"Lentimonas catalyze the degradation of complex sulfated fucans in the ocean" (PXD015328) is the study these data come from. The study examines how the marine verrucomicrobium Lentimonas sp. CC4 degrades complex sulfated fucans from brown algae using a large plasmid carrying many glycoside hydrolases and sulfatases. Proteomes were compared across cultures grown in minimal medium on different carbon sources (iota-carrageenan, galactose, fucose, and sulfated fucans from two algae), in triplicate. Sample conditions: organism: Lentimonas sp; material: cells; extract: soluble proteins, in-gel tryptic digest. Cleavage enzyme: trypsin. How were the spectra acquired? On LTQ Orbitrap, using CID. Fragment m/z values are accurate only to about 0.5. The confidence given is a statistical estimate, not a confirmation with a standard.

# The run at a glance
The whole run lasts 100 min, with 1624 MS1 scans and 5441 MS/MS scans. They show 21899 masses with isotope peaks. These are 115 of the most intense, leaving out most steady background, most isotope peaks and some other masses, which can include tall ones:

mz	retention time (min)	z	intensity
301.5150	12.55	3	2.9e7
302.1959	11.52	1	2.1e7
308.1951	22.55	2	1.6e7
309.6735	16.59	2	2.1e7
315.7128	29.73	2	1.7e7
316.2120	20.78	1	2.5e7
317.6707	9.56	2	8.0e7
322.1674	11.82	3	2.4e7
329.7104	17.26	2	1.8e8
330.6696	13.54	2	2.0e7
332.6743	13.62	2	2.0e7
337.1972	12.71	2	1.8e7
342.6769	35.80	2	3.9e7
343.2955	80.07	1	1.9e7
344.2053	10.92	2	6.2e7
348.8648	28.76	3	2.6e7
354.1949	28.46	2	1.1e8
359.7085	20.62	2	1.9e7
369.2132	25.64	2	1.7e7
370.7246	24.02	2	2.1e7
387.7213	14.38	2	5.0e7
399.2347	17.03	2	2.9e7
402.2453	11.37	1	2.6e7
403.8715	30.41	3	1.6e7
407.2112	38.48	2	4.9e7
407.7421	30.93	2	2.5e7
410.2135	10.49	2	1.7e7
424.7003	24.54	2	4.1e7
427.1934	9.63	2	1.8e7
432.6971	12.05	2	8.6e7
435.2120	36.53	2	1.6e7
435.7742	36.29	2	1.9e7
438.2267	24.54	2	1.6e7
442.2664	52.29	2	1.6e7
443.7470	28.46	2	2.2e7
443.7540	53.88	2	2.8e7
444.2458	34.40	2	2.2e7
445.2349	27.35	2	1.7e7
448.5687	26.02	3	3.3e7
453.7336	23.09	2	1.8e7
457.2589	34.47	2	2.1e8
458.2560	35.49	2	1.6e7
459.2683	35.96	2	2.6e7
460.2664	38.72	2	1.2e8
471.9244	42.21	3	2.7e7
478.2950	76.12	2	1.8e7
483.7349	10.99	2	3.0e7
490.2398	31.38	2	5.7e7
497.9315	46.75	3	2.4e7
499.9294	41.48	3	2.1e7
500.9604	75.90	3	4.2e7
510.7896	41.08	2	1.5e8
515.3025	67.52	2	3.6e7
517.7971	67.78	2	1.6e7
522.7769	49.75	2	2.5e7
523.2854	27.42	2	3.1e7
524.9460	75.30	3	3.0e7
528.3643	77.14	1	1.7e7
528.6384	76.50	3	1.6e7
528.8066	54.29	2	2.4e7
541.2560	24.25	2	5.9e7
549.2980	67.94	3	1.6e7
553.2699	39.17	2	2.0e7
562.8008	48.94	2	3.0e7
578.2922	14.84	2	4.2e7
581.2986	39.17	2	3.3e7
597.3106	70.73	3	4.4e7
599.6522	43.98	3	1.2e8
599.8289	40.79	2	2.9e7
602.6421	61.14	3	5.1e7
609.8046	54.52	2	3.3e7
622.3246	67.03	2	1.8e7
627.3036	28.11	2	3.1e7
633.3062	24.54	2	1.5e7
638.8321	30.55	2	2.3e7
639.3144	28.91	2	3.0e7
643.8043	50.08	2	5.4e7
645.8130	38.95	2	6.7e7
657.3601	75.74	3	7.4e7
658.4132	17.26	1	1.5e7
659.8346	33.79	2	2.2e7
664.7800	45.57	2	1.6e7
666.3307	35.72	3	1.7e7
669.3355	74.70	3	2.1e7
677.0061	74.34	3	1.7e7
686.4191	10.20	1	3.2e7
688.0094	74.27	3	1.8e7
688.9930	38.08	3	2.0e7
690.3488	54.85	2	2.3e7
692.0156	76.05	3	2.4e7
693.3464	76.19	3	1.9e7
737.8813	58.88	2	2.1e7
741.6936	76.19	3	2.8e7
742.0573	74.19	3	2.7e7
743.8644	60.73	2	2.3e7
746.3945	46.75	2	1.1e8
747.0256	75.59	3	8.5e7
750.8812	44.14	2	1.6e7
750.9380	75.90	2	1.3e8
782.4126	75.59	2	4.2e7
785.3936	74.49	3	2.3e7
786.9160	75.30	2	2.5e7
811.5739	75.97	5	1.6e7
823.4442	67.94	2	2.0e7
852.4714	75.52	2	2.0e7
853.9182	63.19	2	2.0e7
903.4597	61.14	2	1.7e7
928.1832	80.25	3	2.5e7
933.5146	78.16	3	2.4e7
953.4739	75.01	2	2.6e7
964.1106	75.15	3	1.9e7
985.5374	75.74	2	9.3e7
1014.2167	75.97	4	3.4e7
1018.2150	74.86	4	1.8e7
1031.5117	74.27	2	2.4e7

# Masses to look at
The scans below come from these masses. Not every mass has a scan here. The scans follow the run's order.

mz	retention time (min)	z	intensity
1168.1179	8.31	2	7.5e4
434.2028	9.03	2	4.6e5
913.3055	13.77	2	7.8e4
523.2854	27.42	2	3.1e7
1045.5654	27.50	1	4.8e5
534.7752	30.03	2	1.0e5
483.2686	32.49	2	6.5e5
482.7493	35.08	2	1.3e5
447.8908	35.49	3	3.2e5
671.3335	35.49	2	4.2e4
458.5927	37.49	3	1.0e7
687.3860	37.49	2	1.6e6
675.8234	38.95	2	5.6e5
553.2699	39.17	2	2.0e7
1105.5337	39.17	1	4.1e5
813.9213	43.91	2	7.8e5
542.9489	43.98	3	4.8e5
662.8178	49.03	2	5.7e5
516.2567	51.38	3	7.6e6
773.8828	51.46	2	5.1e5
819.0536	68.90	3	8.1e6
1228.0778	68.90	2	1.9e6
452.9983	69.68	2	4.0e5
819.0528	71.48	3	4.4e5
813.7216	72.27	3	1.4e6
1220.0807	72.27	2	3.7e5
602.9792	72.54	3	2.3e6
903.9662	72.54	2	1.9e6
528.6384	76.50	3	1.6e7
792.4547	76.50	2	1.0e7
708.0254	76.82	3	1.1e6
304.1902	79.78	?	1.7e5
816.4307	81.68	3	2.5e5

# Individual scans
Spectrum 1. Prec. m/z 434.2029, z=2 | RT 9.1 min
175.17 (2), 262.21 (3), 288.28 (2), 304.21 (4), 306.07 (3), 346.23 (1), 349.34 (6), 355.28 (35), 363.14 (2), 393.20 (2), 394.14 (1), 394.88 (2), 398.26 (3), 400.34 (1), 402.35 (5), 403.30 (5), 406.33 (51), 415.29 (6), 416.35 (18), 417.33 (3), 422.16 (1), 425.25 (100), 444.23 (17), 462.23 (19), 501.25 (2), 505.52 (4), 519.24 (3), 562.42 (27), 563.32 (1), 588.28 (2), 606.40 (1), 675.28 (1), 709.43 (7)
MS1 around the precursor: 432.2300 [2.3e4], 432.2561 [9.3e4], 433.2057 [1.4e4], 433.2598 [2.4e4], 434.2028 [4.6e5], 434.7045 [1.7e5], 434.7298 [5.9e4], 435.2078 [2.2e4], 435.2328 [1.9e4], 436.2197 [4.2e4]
Candidate sequences:
1. GTM(+15.99)GVGSSR	99%
Peaks accounted for: y1 at 175.17; y2 at 262.21; b3-H2O at 288.28; b3 at 306.07; y3 at 349.34; y7(2+) at 355.28; b4 at 363.14; y4 at 406.33; prec-H2O(2+) at 425.25; b5-H2O at 444.23; b5 at 462.23; b6-H2O at 501.25; y5 at 505.52; b6 at 519.24; y6 at 562.42; y6+i at 563.32; b7-H2O at 588.28; b7 at 606.40; y7 at 709.43

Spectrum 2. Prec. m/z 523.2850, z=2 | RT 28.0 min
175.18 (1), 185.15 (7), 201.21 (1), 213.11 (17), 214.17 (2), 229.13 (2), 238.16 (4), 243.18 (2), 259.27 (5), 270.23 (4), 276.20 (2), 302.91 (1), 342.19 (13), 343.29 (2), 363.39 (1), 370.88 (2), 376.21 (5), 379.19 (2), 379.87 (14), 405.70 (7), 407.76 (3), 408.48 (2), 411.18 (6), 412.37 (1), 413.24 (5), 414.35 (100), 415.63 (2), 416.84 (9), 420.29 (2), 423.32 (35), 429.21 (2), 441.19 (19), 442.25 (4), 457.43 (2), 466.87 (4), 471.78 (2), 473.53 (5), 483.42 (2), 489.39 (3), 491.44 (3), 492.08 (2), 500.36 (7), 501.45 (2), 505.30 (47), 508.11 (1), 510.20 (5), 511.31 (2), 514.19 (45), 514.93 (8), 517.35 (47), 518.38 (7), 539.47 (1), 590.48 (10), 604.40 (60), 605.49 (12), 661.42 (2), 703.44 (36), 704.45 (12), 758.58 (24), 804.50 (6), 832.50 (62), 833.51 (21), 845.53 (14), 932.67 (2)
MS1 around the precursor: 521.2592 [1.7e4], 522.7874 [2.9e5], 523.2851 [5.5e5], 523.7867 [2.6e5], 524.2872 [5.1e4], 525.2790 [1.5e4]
Candidate sequences:
1. VLEVSPGSTR as its M+1 isotope	90%
2. LSSPATLNSR	5%
Peaks accounted for under the best match: y1 at 175.18; a2 at 185.15; b2 at 213.11; y2 at 276.20; b3 at 342.19; y8-H2O(2+) at 407.76; a4 at 413.24; y8(2+) at 416.84; y4 at 420.29; b4-H2O at 423.32; b4 at 441.19; b4+i at 442.25; y9(2+) at 473.53; prec-H2O(2+) at 514.19; y5 at 517.35; y5+i at 518.38; y6 at 604.40; y6+i at 605.49; y7 at 703.44; y7+i at 704.45; y8 at 832.50; y8+i at 833.51

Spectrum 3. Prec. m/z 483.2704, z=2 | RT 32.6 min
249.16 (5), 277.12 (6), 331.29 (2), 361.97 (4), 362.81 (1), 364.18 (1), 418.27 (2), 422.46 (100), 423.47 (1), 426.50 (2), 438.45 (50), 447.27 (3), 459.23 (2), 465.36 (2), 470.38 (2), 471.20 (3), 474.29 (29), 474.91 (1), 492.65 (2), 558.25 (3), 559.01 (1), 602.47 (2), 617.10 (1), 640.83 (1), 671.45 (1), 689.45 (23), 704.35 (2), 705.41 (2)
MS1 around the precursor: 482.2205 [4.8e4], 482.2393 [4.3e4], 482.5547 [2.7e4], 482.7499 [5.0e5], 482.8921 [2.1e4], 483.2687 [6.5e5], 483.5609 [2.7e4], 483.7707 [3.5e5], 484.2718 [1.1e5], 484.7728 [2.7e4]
Candidate sequences:
1. LYSIASSPK	90%
Peaks accounted for: a2 at 249.16; b2 at 277.12; y3 at 331.29; y4 at 418.27; b4-H2O at 459.23; y5-H2O at 471.20; prec-H2O(2+) at 474.29; y7 at 689.45

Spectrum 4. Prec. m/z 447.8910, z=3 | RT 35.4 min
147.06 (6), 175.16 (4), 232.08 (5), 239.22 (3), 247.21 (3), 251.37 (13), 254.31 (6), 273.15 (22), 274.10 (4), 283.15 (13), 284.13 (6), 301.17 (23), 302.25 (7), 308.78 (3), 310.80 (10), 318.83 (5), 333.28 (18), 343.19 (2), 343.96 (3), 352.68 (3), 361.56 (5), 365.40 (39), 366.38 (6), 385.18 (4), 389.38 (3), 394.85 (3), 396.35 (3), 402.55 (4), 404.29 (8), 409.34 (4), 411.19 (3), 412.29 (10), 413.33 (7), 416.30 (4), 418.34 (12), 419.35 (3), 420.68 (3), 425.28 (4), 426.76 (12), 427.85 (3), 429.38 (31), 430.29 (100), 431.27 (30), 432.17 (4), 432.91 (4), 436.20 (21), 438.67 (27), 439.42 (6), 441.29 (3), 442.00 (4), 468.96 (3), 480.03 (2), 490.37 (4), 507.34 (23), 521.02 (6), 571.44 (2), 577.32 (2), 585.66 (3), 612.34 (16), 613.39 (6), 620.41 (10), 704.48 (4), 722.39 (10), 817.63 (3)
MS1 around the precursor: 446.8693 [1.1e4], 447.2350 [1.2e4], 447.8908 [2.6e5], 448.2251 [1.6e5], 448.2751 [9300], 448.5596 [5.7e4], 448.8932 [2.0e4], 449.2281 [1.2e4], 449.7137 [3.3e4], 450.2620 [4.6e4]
Candidate sequences:
1. EAHEAIAIAM(+15.99)NR	95%
Peaks accounted for: y1 at 175.16; y5(2+) at 310.80; b8(2+) or y3-H2O at 418.34; y3 at 436.20; y8(2+) at 438.67; y4 at 507.34; y10(2+) at 571.44; y5 at 620.41; b7 at 722.39

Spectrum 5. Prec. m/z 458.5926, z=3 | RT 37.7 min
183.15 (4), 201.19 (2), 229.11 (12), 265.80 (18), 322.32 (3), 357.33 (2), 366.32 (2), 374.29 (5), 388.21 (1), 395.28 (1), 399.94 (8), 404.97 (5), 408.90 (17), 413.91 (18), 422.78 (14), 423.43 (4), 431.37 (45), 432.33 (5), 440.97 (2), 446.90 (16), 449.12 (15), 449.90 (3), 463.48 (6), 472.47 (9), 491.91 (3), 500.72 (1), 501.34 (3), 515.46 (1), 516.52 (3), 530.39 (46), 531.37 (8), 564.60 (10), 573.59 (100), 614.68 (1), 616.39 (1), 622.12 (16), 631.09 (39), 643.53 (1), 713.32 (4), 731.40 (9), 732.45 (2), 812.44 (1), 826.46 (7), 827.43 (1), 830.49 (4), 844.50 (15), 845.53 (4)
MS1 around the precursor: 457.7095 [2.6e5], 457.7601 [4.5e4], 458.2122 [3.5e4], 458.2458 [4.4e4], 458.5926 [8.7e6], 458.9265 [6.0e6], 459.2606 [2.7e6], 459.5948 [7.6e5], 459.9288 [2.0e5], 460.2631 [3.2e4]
Candidate sequences:
1. IDSGKETIVGLNK	98%
Peaks accounted for: a2 at 201.19; b2 at 229.11; y5(2+) at 265.80; y6(2+) at 322.32; y3 at 374.29; b8-H2O(2+) at 413.91; b8(2+) at 422.78; y4 at 431.37; y4+i at 432.33; b9-H2O(2+) at 463.48; b9(2+) at 472.47; b10-H2O(2+) at 491.91; y5 at 530.39; y5+i at 531.37; y11-H2O(2+) at 564.60; y11(2+) at 573.59; y12-H2O(2+) at 622.12; y12(2+) at 631.09; y6 at 643.53; b7-H2O at 713.32; b7 at 731.40; b7+i at 732.45; b8-H2O at 826.46; b8 at 844.50; b8+i at 845.53

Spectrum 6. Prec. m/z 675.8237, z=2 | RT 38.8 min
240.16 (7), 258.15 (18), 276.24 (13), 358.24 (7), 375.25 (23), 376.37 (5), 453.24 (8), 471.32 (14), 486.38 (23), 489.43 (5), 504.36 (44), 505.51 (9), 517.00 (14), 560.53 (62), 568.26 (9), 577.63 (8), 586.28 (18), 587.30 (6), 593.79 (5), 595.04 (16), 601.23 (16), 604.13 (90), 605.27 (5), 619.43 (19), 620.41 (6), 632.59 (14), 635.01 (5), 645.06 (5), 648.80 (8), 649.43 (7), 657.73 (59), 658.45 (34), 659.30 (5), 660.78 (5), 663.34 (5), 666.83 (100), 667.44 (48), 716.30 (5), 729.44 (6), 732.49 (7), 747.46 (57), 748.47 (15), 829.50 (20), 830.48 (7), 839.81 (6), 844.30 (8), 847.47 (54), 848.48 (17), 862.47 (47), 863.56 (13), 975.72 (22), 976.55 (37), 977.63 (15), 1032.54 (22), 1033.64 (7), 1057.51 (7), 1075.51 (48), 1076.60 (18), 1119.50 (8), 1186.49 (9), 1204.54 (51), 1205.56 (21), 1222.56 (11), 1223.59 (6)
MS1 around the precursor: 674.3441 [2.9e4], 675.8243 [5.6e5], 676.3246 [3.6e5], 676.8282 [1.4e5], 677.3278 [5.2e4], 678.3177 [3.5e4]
Candidate sequences:
1. SGSSGLDKDEVEK	99%
Peaks accounted for: y2-H2O at 258.15; y2 at 276.24; y3 at 375.25; y3+i at 376.37; b6-H2O at 471.32; y4-H2O at 486.38; b6 at 489.43; y4 at 504.36; y4+i at 505.51; y9(2+) at 517.00; y10(2+) at 560.53; b7-H2O at 586.28; y11-H2O(2+) at 595.04; y11(2+) at 604.13; y5 at 619.43; y5+i at 620.41; y12(2+) at 632.59; prec-H2O(2+) at 666.83; y6-H2O at 729.44; b8 at 732.49; y6 at 747.46; y6+i at 748.47; b9-H2O at 829.50; b9 at 847.47; b9+i at 848.48; y7 at 862.47; y7+i at 863.56; y8 at 975.72; b10 at 976.55; b10+i at 977.63; y9 at 1032.54; y9+i at 1033.64; b11-H2O at 1057.51; b11 at 1075.51; b11+i at 1076.60; y10 at 1119.50; b12-H2O at 1186.49; b12 at 1204.54; b12+i at 1205.56

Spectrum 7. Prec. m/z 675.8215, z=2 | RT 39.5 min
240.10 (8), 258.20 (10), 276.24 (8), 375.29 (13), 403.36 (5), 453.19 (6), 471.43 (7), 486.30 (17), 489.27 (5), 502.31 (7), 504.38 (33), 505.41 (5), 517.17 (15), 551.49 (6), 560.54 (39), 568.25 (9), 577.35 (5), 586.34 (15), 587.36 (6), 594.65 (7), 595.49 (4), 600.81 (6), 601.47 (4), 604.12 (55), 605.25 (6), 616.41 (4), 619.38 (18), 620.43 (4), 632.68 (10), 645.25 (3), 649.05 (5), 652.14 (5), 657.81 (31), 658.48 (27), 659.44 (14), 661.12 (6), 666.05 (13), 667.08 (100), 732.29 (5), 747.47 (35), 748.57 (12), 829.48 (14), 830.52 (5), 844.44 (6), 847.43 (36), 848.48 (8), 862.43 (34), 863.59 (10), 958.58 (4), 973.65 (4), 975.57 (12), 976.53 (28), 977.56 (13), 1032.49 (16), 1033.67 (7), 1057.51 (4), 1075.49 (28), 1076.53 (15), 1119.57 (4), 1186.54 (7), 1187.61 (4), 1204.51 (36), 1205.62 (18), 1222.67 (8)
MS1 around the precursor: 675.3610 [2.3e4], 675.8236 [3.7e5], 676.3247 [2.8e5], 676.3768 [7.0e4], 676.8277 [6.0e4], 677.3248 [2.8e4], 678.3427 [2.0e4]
Same precursor as scan 6. The peaks in common include scan 6's y6, y7, y8, y9, y10, y10(2+), y11(2+) and y12(2+).
Candidate sequences:
1. SGSSGLDKDEVEK	99%
Peaks accounted for: y2-H2O at 258.20; y2 at 276.24; y3 at 375.29; y4-H2O at 486.30; b6 at 489.27; y4 at 504.38; y4+i at 505.41; y10(2+) at 560.54; b7-H2O at 586.34; b7-H2O+i at 587.36; y11(2+) at 604.12; y5 at 619.38; y5+i at 620.43; y12(2+) at 632.68; prec-H2O(2+) at 667.08; b8 at 732.29; y6 at 747.47; y6+i at 748.57; b9-H2O at 829.48; y7-H2O at 844.44; b9 at 847.43; b9+i at 848.48; y7 at 862.43; y7+i at 863.59; y8 at 975.57; b10 at 976.53; b10+i at 977.56; y9 at 1032.49; y9+i at 1033.67; b11-H2O at 1057.51; b11 at 1075.49; b11+i at 1076.53; y10 at 1119.57; b12-H2O at 1186.54; b12 at 1204.51; b12+i at 1205.62

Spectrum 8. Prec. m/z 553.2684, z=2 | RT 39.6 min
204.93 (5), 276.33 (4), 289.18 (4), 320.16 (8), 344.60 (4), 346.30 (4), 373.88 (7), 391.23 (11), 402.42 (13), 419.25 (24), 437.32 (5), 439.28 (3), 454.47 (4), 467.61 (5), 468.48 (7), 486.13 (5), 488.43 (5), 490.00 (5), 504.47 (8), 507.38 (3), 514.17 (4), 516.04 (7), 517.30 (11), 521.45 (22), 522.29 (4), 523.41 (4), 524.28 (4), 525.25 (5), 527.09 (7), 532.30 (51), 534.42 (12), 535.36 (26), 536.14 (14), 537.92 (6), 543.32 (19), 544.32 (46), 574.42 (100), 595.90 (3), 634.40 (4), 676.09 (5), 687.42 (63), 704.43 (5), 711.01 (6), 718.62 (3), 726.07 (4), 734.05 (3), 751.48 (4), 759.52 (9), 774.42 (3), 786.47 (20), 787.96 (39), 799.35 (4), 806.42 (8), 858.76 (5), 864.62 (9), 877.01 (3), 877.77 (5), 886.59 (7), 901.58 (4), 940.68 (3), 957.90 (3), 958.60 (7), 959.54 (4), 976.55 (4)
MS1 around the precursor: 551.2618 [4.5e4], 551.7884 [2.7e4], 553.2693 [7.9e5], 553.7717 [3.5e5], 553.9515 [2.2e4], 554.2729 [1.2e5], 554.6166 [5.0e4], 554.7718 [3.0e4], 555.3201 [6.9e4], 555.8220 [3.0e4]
Candidate sequences:
1. M(+15.99)GDVIGDLNR	99%
Peaks accounted for: y2 at 289.18; b3 at 320.16; a4 at 391.23; y3 at 402.42; b4 at 419.25; y4 at 517.30; b5 at 532.30; prec-H2O(2+) at 544.32; y5 at 574.42; y6 at 687.42; b7 at 704.43; y7 at 786.47; b8-H2O at 799.35; y8 at 901.58; y9 at 958.60; y9+i at 959.54

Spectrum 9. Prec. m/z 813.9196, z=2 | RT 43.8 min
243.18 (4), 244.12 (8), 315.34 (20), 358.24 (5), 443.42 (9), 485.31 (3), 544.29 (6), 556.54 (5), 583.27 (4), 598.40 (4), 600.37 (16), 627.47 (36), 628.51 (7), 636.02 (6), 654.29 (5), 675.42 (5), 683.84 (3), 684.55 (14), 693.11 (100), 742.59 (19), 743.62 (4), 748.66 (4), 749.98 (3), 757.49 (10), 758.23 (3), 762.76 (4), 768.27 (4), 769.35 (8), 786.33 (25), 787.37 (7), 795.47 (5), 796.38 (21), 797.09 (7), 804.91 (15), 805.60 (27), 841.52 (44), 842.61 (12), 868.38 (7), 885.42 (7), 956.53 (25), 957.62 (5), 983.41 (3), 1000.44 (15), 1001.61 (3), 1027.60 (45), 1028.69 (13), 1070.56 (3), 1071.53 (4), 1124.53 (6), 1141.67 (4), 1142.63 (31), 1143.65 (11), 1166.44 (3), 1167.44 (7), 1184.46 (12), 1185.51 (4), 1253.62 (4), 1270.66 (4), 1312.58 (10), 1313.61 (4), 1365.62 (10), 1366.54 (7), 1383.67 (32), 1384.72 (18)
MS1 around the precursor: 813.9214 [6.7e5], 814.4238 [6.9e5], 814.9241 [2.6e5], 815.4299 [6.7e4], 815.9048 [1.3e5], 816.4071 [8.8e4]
Candidate sequences:
1. LENQEADAEALKAPK	99%
Peaks accounted for: b2 at 243.18; y2 at 244.12; y3 at 315.34; y4 at 443.42; b4 at 485.31; y5 at 556.54; y6 at 627.47; y6+i at 628.51; y12(2+) at 636.02; y13(2+) at 693.11; y14(2+) at 757.49; prec-H2O(2+) at 804.91; b9-NH3 at 983.41; b9 at 1000.44; b9+i at 1001.61; b10 at 1071.53; y11-H2O at 1124.53; y11 at 1142.63; y11+i at 1143.65; b11-NH3 at 1167.44; b11 at 1184.46; b11+i at 1185.51; y12-NH3 at 1253.62; y12 at 1270.66; b12 at 1312.58; b12+i at 1313.61; b13-H2O at 1365.62; b13-H2O+i at 1366.54; b13 at 1383.67; y13 at 1384.72

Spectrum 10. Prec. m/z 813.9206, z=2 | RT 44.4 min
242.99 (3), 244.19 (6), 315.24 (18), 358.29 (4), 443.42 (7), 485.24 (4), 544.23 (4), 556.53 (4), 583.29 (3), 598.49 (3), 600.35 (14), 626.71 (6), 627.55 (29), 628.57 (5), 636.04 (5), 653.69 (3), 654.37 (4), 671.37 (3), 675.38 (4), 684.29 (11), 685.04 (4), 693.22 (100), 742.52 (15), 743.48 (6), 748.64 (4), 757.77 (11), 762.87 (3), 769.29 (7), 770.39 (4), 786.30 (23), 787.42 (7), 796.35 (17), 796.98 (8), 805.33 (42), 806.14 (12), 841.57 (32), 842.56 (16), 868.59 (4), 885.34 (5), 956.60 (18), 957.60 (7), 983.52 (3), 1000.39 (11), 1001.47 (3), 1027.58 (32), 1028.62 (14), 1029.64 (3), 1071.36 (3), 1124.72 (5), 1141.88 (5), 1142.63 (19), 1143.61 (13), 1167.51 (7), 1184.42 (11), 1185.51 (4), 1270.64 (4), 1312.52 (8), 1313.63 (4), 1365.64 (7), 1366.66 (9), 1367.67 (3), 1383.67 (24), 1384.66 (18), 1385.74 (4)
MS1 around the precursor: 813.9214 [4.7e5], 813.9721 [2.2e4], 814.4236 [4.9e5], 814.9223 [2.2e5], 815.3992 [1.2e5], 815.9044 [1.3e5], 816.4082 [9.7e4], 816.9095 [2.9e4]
The same precursor as scan 9. The peaks in common include that scan's y3, y4, y11, y12, y12(2+), y13, y13(2+) and y14(2+).
Candidate sequences:
1. LENQEADAEALKAPK	99%
Peaks accounted for: b2 at 242.99; y2 at 244.19; y3 at 315.24; y4 at 443.42; b4 at 485.24; y6 or y12-NH3(2+) at 627.55; y12(2+) at 636.04; y13(2+) at 693.22; y14(2+) at 757.77; prec-H2O(2+) at 805.33; b9-NH3 at 983.52; b9 at 1000.39; b9+i at 1001.47; b10 at 1071.36; y11-H2O at 1124.72; y11 at 1142.63; y11+i at 1143.61; b11-NH3 at 1167.51; b11 at 1184.42; b11+i at 1185.51; y12 at 1270.64; b12 at 1312.52; b12+i at 1313.63; b13-H2O at 1365.64; b13-NH3 or y13-H2O at 1366.66; b13 at 1383.67; y13 at 1384.66; y13+i at 1385.74

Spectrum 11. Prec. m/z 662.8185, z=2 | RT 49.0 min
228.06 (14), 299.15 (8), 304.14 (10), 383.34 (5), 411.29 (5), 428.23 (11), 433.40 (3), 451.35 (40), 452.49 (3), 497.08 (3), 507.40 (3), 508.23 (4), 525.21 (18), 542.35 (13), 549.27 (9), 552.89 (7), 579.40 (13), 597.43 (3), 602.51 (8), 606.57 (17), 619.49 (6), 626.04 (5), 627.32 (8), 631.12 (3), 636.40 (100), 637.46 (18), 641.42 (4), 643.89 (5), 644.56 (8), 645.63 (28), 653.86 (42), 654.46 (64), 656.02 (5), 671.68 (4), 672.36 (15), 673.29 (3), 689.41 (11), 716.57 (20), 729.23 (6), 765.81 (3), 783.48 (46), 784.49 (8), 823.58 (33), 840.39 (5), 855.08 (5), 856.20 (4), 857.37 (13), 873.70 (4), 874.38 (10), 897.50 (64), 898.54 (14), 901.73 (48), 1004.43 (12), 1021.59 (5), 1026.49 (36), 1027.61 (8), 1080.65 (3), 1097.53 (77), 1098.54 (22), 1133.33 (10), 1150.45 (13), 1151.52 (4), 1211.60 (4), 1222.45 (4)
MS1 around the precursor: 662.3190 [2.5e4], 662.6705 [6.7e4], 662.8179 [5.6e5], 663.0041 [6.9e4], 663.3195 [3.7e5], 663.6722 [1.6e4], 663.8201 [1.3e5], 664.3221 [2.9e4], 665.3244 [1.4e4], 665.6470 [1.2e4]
Candidate sequences:
1. INAENFGQFER	99%
Peaks accounted for: b2 at 228.06; b3 at 299.15; y2 at 304.14; b4-NH3 at 411.29; b4 at 428.23; y3 at 451.35; y3+i at 452.49; b5-NH3 at 525.21; b5 at 542.35; y9(2+) at 549.27; y4 at 579.40; y10(2+) at 606.57; y5 at 636.40; y5+i at 637.46; prec-H2O(2+) at 653.86; b6-NH3 at 672.36; b6-NH3+i at 673.29; b6 at 689.41; y6 at 783.48; y6+i at 784.49; b8-NH3 at 857.37; b8 at 874.38; y7 at 897.50; y7+i at 898.54; b9-NH3 at 1004.43; b9 at 1021.59; y8 at 1026.49; y8+i at 1027.61; y9 at 1097.53; y9+i at 1098.54; b10 at 1150.45; b10+i at 1151.52; y10 at 1211.60

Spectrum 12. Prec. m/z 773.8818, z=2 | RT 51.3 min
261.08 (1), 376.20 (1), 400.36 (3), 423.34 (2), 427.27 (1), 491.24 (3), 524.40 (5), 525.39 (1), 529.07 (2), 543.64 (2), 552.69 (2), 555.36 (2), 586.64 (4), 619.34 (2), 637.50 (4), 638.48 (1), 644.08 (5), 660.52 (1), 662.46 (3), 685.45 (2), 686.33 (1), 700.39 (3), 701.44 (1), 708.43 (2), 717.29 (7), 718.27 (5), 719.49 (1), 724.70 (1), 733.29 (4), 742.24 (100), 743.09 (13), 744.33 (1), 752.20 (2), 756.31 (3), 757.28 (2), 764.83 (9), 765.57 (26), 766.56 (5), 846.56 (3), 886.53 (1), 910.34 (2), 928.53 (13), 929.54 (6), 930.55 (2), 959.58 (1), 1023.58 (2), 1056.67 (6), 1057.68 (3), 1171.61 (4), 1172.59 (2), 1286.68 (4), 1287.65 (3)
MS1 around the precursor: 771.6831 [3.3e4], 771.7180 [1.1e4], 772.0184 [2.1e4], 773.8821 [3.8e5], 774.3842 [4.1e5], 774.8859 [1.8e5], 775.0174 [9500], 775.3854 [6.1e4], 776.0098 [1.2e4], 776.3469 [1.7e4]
Candidate sequences:
1. IM(+15.99)DDKYGALTFTR	99%
Peaks accounted for: y3 at 423.34; b4 at 491.24; y4 at 524.40; y4+i at 525.39; y10(2+) at 586.64; y5 at 637.50; y5+i at 638.48; y11(2+) at 644.08; prec-H2O(2+) at 764.83; y8 at 928.53; y8+i at 929.54; b9 at 1023.58; y9 at 1056.67; y9+i at 1057.68; y10 at 1171.61; y10+i at 1172.59; y11 at 1286.68; y11+i at 1287.65

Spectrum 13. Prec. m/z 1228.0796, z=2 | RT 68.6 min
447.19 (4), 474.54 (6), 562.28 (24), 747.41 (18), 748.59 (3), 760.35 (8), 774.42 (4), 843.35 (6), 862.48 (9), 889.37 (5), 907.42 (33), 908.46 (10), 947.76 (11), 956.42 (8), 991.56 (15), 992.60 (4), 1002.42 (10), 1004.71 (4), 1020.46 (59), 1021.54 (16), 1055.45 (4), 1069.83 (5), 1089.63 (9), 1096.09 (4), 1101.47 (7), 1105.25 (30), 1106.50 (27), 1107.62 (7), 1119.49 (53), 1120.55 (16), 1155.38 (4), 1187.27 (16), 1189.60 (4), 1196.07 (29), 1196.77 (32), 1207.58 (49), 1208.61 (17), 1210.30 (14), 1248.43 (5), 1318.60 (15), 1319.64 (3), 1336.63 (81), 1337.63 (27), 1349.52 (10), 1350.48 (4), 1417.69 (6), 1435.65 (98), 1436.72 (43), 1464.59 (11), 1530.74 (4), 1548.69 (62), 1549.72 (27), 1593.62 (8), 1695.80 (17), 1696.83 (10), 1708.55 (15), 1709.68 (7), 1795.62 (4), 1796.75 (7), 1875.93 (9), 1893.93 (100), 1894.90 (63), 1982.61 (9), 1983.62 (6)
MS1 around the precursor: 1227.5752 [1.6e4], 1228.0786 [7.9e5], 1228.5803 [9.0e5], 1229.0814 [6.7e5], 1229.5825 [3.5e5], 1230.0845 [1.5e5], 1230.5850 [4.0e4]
Candidate sequences:
1. M(+15.99)VAEDPTFIVETDEDSGETILK	99%
Peaks accounted for: b4 at 447.19; b5 at 562.28; y7 at 747.41; y7+i at 748.59; b7 at 760.35; y8 at 862.48; b8-H2O at 889.37; b8 at 907.42; b8+i at 908.46; y17(2+) at 947.76; y9 at 991.56; b9-H2O at 1002.42; b9 at 1020.46; b9+i at 1021.54; y20-H2O(2+) at 1096.09; b10-H2O at 1101.47; y20(2+) at 1105.25; y10 at 1106.50; y10+i at 1107.62; b10 at 1119.49; b10+i at 1120.55; y11-H2O at 1189.60; y11 at 1207.58; y11+i at 1208.61; b11 at 1248.43; y12-H2O at 1318.60; y12 at 1336.63; y12+i at 1337.63; b12 at 1349.52; b12+i at 1350.48; y13-H2O at 1417.69; y13 at 1435.65; y13+i at 1436.72; b13 at 1464.59; y14-H2O at 1530.74; y14 at 1548.69; y14+i at 1549.72; b14 at 1593.62; y15 at 1695.80; y15+i at 1696.83; b16 at 1795.62; y16 at 1796.75; y17-H2O at 1875.93; y17 at 1893.93; y17+i at 1894.90

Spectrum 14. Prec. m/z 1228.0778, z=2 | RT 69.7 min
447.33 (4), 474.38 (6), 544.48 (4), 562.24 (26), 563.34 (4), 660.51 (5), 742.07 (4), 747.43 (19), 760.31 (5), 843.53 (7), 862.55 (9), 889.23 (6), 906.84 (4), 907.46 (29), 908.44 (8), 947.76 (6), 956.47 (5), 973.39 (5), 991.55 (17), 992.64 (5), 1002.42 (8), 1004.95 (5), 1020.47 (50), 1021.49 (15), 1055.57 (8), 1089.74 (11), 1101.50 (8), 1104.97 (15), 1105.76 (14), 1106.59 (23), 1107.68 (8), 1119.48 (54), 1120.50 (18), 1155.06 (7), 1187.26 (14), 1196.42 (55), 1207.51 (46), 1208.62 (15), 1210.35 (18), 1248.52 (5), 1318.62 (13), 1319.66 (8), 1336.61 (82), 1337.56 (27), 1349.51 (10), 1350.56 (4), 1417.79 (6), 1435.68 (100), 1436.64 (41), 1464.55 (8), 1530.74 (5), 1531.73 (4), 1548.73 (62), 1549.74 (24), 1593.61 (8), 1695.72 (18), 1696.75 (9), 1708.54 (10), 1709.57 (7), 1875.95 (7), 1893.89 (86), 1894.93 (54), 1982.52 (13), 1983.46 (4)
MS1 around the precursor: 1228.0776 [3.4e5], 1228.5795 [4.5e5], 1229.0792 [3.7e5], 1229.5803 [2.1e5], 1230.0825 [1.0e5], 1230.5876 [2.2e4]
The same precursor as scan 13. Recurring here: scan 13's y11, y12, y13, y14, y15, y17, y17(2+) and y20(2+).
Candidate sequences:
1. M(+15.99)VAEDPTFIVETDEDSGETILK	99%
Peaks accounted for: b4 at 447.33; y4 at 474.38; b5 at 562.24; b5+i at 563.34; y6 at 660.51; y7 at 747.43; b7 at 760.31; y8 at 862.55; b8-H2O at 889.23; b8 at 907.46; b8+i at 908.44; y17(2+) at 947.76; y9-H2O at 973.39; y9 at 991.55; y9+i at 992.64; b9-H2O at 1002.42; y18(2+) at 1004.95; b9 at 1020.47; b9+i at 1021.49; b10-H2O at 1101.50; y20(2+) at 1104.97; y10 at 1106.59; y10+i at 1107.68; b10 at 1119.48; b10+i at 1120.50; y11 at 1207.51; y11+i at 1208.62; b11 at 1248.52; y12-H2O at 1318.62; y12 at 1336.61; y12+i at 1337.56; b12 at 1349.51; b12+i at 1350.56; y13-H2O at 1417.79; y13 at 1435.68; y13+i at 1436.64; b13 at 1464.55; y14-H2O at 1530.74; y14 at 1548.73; y14+i at 1549.74; b14 at 1593.61; y15 at 1695.72; y15+i at 1696.75; y17-H2O at 1875.95; y17 at 1893.89; y17+i at 1894.93

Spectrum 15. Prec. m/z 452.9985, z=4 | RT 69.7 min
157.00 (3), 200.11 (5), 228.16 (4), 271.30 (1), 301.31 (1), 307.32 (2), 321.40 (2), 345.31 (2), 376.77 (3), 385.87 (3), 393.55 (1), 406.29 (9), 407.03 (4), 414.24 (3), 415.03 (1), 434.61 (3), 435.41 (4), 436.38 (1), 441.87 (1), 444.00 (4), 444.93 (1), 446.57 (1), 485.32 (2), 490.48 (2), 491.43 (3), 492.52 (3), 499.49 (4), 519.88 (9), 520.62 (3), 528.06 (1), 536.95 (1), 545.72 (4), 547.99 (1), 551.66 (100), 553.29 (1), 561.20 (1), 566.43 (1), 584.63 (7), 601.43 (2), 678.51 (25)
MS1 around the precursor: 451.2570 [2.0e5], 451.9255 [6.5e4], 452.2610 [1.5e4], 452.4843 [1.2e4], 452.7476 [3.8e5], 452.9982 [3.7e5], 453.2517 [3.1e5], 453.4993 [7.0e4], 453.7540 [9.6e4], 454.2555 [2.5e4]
Candidate sequences:
1. GVFHVTEGGLPIPNDKK as its M+1 isotope	90%
Peaks accounted for: b2 at 157.00; b6(2+) at 321.40; b7(2+) at 385.87; y7(2+) at 406.29; b8(2+) at 414.24; y9(2+) at 491.43; b10(2+) at 499.49; y10(2+) at 519.88; y15(3+) at 551.66; y5 at 601.43

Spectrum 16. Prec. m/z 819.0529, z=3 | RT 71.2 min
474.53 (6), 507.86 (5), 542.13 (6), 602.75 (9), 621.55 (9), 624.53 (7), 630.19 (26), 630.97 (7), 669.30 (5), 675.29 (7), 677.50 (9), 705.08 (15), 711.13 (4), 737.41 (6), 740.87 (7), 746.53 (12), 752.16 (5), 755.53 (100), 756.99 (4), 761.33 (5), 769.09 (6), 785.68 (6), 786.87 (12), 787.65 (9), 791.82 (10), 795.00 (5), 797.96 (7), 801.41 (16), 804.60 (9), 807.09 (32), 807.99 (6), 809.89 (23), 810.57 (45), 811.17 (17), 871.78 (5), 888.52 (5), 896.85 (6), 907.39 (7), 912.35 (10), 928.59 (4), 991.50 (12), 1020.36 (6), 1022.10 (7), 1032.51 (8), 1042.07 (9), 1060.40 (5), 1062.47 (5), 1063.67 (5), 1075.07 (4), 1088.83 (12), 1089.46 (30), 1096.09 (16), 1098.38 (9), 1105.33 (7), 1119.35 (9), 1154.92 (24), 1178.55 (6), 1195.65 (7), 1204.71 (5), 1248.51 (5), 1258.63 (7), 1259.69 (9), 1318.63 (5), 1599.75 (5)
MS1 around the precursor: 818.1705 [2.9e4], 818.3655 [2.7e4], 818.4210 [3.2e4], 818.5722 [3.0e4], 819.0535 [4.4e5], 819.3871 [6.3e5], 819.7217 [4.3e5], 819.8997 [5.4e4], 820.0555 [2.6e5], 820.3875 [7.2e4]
Same neutral mass as scan 14, in a different charge state. The peaks in common include that scan's b8, b9, b10, b11, y9 and y20(2+).
Candidate sequences:
1. M(+15.99)VAEDPTFIVETDEDSGETILK	90%
Peaks accounted for: b12(2+) at 675.29; b8 at 907.39; y9 at 991.50; b9 at 1020.36; b19(2+) at 1042.07; b20-H2O(2+) or y10-NH3 at 1089.46; y20-H2O(2+) at 1096.09; b20(2+) at 1098.38; y20(2+) at 1105.33; b10 at 1119.35; y21(2+) or b21(2+) at 1154.92; b11 at 1248.51; y12-H2O at 1318.63

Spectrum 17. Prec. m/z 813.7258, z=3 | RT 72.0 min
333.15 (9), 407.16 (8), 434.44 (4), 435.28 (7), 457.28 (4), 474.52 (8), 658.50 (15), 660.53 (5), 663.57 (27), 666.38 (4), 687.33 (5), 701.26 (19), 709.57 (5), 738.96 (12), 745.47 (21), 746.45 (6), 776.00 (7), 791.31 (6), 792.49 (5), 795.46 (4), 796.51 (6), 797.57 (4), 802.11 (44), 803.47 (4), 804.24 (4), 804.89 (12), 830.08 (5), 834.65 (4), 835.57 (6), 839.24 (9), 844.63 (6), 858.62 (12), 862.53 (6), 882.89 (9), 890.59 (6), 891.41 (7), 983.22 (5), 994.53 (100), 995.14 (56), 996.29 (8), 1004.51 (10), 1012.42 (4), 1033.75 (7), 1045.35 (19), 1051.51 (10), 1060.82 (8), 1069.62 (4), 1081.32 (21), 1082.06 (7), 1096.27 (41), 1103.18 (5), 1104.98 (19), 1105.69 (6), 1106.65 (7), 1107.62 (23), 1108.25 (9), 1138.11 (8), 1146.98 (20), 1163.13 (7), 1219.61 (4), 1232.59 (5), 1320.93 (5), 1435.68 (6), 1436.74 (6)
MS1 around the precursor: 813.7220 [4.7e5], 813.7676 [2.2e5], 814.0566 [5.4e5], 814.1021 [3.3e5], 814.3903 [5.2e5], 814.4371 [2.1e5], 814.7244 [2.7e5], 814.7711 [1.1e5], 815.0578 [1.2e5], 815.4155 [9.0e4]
Compared with scan 16, this peptide measures about 15.98 Da lighter. The peaks in common include scan 16's y20(2+). Moved by the same mass: that scan's b8 to 891.41, b9 to 1004.51, b11 to 1232.59.
Candidate sequences:
1. MVAEDPTFIVETDEDSGETILK	90%
Peaks accounted for: y4-NH3 at 457.28; y4 at 474.52; b12-H2O(2+) at 658.50; y8 at 862.53; b8 at 891.41; b9 at 1004.51; y19-H2O(2+) or y19-NH3(2+) at 1060.82; y19(2+) at 1069.62; y20-H2O(2+) at 1096.27; y20(2+) at 1104.98; y10 at 1106.65; b21-H2O(2+) at 1138.11; b21(2+) at 1146.98; b11 at 1232.59; y13 at 1435.68; y13+i at 1436.74

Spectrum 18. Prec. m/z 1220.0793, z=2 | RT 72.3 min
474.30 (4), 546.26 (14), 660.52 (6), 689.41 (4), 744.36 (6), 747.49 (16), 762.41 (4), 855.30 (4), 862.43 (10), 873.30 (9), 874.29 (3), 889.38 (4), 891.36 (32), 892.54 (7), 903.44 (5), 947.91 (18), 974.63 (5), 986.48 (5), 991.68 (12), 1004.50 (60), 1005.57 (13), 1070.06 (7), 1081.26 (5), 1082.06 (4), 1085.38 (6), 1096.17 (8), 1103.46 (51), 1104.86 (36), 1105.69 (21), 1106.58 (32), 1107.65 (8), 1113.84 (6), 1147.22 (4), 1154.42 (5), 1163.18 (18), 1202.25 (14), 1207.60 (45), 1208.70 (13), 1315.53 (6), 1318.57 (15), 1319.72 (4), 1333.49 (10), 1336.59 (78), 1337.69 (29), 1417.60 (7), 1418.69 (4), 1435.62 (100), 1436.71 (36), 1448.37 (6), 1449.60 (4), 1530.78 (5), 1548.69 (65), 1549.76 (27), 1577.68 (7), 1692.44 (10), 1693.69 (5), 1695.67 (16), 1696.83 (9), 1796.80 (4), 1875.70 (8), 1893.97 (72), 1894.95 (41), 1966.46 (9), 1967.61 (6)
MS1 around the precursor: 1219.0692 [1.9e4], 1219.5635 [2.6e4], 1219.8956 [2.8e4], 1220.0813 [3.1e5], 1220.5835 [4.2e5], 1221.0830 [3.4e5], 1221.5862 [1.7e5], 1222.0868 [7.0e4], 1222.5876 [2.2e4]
The same neutral mass as scan 17, at another charge and at about the same time. Recurring here: that scan's b8, b9, y4, y8, y10, y13 and y20(2+).
Candidate sequences:
1. MVAEDPTFIVETDEDSGETILK	99%
Peaks accounted for: y4 at 474.30; b5 at 546.26; y6 at 660.52; b7 at 744.36; y7 at 747.49; y8 at 862.43; b8-H2O at 873.30; b8-H2O+i at 874.29; b8 at 891.36; b8+i at 892.54; y17(2+) at 947.91; y9-NH3 at 974.63; b9-H2O at 986.48; y9 at 991.68; b9 at 1004.50; b9+i at 1005.57; y20-H2O(2+) at 1096.17; b10 at 1103.46; y20(2+) at 1104.86; y10 at 1106.58; y10+i at 1107.65; y11 at 1207.60; y11+i at 1208.70; b12-H2O at 1315.53; y12-H2O at 1318.57; y12-H2O+i at 1319.72; y12 at 1336.59; y12+i at 1337.69; y13-H2O at 1417.60; y13 at 1435.62; y13+i at 1436.71; y14-H2O at 1530.78; y14 at 1548.69; y14+i at 1549.76; b14 at 1577.68; y15 at 1695.67; y15+i at 1696.83; y16 at 1796.80; y17 at 1893.97; y17+i at 1894.95

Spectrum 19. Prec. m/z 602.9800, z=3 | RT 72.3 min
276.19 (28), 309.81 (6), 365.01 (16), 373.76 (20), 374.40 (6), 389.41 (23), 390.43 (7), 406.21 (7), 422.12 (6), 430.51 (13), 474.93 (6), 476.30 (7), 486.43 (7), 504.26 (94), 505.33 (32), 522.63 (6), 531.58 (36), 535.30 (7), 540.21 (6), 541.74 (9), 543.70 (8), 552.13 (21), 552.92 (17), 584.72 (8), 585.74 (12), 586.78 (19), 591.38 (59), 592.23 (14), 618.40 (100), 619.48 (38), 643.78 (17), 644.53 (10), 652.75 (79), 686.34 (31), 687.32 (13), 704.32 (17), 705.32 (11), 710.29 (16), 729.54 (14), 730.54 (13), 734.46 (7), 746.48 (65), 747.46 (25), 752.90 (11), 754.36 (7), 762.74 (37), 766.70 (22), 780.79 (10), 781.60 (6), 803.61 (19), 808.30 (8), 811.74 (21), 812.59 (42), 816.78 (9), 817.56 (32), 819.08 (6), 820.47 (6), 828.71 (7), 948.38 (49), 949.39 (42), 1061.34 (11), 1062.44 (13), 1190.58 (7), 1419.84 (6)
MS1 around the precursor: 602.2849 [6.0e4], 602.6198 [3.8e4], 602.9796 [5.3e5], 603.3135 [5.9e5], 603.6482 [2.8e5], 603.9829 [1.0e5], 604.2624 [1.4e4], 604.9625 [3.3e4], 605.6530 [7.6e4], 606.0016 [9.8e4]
Candidate sequences:
1. LAVGYSLDELQNDITR	99%
Peaks accounted for: y2 at 276.19; y5(2+) at 309.81; y6(2+) at 373.76; y3 at 389.41; y3+i at 390.43; y7(2+) at 430.51; b9(2+) at 474.93; a5 at 476.30; y4 or b5 at 504.26; b10(2+) at 531.58; y9(2+) at 552.13; b6 at 591.38; b6+i at 592.23; y5 at 618.40; y5+i at 619.48; y11(2+) or b12(2+) at 652.75; b7-H2O at 686.34; b7-H2O+i at 687.32; b7 at 704.32; b13(2+) at 710.29; y6 at 746.48; y6+i at 747.46; y13(2+) at 762.74; b14(2+) at 766.70; y14(2+) at 811.74; b15(2+) at 816.78; b9 at 948.38; b10 at 1061.34

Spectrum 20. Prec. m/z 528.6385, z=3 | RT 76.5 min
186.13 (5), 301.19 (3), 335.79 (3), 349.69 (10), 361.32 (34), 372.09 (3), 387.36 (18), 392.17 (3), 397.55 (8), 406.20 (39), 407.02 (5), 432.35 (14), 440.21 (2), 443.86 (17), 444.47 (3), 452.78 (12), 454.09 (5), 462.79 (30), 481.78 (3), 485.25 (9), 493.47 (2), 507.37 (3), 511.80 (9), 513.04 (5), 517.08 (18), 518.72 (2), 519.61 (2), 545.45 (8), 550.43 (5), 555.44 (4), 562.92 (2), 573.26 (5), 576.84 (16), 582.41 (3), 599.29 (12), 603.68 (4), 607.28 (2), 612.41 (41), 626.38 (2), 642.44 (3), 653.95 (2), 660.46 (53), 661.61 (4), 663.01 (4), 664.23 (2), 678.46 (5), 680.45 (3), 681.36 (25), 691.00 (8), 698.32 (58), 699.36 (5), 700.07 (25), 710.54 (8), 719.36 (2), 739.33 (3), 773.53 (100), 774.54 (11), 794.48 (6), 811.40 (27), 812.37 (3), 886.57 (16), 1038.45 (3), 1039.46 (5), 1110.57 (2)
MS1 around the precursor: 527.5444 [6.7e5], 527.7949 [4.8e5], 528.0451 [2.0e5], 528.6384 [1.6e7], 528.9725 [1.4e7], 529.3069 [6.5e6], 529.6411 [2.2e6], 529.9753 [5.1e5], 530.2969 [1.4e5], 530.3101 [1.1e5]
Candidate sequences:
1. GQN(+0.98)ALNVLLDIATLK	80%
2. GQ(+0.98)NALNVLLDIATLK	15%
Peaks accounted for under the best match: b2 at 186.13; b3 at 301.19; b7(2+) at 349.69; y3 at 361.32; b4 at 372.09; y7(2+) at 387.36; b8(2+) at 406.20; y4 at 432.35; y8(2+) at 443.86; b9(2+) at 462.79; b5 at 485.25; y9(2+) at 493.47; y5 at 545.45; y10(2+) at 550.43; b11(2+) at 576.84; b6 at 599.29; b12(2+) at 612.41; b13-H2O(2+) at 653.95; y6 at 660.46; y6+i at 661.61; b13(2+) at 663.01; b7-NH3 at 681.36; y13-H2O(2+) at 691.00; b7 at 698.32; b7+i at 699.36; y13(2+) at 700.07; b14-H2O(2+) at 710.54; y7 at 773.53; y7+i at 774.54; b8-NH3 at 794.48; b8 at 811.40; b8+i at 812.37; y8 at 886.57; b10 at 1039.46

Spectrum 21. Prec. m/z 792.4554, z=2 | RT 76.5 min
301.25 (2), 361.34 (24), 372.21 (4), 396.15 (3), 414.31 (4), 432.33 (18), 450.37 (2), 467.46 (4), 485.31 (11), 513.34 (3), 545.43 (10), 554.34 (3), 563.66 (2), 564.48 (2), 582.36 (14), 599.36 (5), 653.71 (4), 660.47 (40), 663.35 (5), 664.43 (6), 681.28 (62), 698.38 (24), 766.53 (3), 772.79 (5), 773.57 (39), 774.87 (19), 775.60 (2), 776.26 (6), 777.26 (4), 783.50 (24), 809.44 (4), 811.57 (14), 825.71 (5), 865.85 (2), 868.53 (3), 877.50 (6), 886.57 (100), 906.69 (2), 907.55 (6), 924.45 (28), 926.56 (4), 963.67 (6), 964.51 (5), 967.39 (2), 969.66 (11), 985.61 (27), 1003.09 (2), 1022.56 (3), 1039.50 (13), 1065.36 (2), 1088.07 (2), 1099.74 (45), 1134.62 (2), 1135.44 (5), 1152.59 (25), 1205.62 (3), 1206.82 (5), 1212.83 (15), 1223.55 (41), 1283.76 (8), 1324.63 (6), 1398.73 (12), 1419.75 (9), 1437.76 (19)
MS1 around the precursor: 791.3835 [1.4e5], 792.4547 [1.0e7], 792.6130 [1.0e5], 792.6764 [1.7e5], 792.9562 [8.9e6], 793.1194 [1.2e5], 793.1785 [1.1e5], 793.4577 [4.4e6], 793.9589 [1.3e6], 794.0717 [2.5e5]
Candidate sequences:
1. GQN(+0.98)ALNVLLDIATLK	90%
2. GQ(+0.98)NALNVLLDIATLK	5%
Peaks accounted for under the best match: b3 at 301.25; y3 at 361.34; b4 at 372.21; y4-H2O at 414.31; y4 at 432.33; b5 at 485.31; y5 at 545.43; b6-NH3 at 582.36; b6 at 599.36; y6 at 660.47; b7-NH3 at 681.28; b7 at 698.38; y7 at 773.57; prec-H2O(2+) at 783.50; b8 at 811.57; y8-H2O at 868.53; y8 at 886.57; b9-H2O at 906.69; b9-NH3 at 907.55; b9 at 924.45; y9 at 985.61; b10-NH3 at 1022.56; b10 at 1039.50; y10 at 1099.74; b11-H2O at 1134.62; b11 at 1152.59; b12-H2O at 1205.62; y11 at 1212.83; b12 at 1223.55; y12 at 1283.76; b13 at 1324.63; y13 at 1398.73; b14-H2O at 1419.75; b14 at 1437.76

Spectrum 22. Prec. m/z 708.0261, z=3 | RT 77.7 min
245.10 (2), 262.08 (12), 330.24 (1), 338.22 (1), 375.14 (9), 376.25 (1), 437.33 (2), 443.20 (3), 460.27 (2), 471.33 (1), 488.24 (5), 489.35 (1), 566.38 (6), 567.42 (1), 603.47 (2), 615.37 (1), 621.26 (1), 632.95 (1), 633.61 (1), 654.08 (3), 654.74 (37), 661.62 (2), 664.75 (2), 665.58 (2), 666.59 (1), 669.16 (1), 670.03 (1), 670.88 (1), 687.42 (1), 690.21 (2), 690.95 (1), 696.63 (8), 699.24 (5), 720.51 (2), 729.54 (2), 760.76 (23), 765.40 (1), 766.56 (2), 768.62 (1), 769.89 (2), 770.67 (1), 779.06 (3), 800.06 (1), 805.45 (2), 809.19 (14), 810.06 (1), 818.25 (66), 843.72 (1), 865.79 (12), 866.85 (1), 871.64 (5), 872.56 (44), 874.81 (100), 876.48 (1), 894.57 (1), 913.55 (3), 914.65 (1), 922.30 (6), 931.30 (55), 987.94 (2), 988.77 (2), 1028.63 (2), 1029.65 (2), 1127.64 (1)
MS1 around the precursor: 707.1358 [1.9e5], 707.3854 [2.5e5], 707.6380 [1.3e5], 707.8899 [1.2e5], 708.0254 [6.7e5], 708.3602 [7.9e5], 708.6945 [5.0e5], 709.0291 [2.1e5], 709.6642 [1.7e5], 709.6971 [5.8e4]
Candidate sequences:
1. FNIIDTPGHVDFTVEVYR	99%
Peaks accounted for: b2 at 262.08; b3 at 375.14; b3+i at 376.25; b4 at 488.24; b4+i at 489.35; y4 at 566.38; y4+i at 567.42; y5 at 665.58; y5+i at 666.59; y13(2+) at 760.76; y6 at 766.56; b14(2+) at 779.06; y14-H2O(2+) at 809.19; y14(2+) at 818.25; y15-H2O(2+) at 865.79; y15(2+) at 874.81; y7 at 913.55; y7+i at 914.65; y16(2+) at 931.30; y8 at 1028.63; y8+i at 1029.65

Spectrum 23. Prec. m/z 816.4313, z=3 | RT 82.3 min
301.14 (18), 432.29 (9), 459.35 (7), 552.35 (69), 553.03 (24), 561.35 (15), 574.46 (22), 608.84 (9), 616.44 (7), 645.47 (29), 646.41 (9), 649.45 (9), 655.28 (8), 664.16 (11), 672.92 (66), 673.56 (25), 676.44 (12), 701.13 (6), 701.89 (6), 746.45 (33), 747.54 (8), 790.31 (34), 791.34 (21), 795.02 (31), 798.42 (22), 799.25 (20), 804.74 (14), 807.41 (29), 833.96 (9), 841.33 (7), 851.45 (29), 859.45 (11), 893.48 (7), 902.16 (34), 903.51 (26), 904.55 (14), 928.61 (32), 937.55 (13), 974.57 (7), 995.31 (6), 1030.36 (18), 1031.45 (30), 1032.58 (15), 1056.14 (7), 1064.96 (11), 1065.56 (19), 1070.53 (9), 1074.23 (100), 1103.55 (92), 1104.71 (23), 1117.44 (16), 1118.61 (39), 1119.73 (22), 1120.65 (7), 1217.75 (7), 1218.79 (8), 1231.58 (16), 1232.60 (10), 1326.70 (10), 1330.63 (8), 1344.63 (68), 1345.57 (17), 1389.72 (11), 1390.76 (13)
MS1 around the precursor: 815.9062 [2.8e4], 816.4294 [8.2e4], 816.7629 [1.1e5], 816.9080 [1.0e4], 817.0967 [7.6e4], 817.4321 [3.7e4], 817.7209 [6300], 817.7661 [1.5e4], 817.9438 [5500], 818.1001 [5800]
Candidate sequences:
1. IALSSTQSTDINLPFITADASGPK	90%
Peaks accounted for: y3 at 301.14; y5 at 459.35; y11(2+) at 552.35; y6 at 574.46; y12(2+) at 608.84; b12(2+) at 616.44; y7 at 645.47; y7+i at 646.41; b13-H2O(2+) at 664.16; b13(2+) at 672.92; y8 at 746.45; y8+i at 747.54; b15(2+) at 795.02; y9-H2O at 841.33; b16(2+) at 851.45; y9 at 859.45; b17(2+) at 902.16; b18-H2O(2+) at 928.61; b18(2+) at 937.55; b19(2+) at 995.31; b21(2+) at 1074.23; y11 at 1103.55; y11+i at 1104.71; b12 at 1231.58; b12+i at 1232.60; b13-H2O at 1326.70; y13 at 1330.63; b13 at 1344.63; b13+i at 1345.57

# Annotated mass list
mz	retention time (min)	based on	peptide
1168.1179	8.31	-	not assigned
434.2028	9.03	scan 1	GTM(+15.99)GVGSSR
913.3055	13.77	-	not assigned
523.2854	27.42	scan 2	VLEVSPGSTR as its M+1 isotope
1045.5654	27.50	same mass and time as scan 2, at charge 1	VLEVSPGSTR as its M+1 isotope
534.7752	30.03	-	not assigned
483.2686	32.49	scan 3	LYSIASSPK
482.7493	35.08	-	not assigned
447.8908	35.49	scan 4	EAHEAIAIAM(+15.99)NR
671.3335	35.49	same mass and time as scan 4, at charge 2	EAHEAIAIAM(+15.99)NR
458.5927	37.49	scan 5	IDSGKETIVGLNK
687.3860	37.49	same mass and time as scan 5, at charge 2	IDSGKETIVGLNK
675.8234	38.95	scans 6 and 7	SGSSGLDKDEVEK
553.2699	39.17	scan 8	M(+15.99)GDVIGDLNR
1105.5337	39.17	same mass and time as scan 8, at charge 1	M(+15.99)GDVIGDLNR
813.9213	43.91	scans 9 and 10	LENQEADAEALKAPK
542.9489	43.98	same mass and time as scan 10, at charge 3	LENQEADAEALKAPK
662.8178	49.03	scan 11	INAENFGQFER
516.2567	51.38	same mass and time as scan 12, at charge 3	IM(+15.99)DDKYGALTFTR
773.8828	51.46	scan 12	IM(+15.99)DDKYGALTFTR
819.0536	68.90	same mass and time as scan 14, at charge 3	M(+15.99)VAEDPTFIVETDEDSGETILK
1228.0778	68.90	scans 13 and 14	M(+15.99)VAEDPTFIVETDEDSGETILK
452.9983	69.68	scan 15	GVFHVTEGGLPIPNDKK as its M+1 isotope
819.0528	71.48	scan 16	M(+15.99)VAEDPTFIVETDEDSGETILK
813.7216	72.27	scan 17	MVAEDPTFIVETDEDSGETILK
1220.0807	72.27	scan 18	MVAEDPTFIVETDEDSGETILK
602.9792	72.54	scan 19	LAVGYSLDELQNDITR
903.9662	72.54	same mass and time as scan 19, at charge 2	LAVGYSLDELQNDITR
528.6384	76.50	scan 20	GQN(+0.98)ALNVLLDIATLK (site uncertain)
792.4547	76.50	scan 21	GQN(+0.98)ALNVLLDIATLK (site uncertain)
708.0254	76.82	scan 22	FNIIDTPGHVDFTVEVYR
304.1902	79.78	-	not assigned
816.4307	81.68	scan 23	IALSSTQSTDINLPFITADASGPK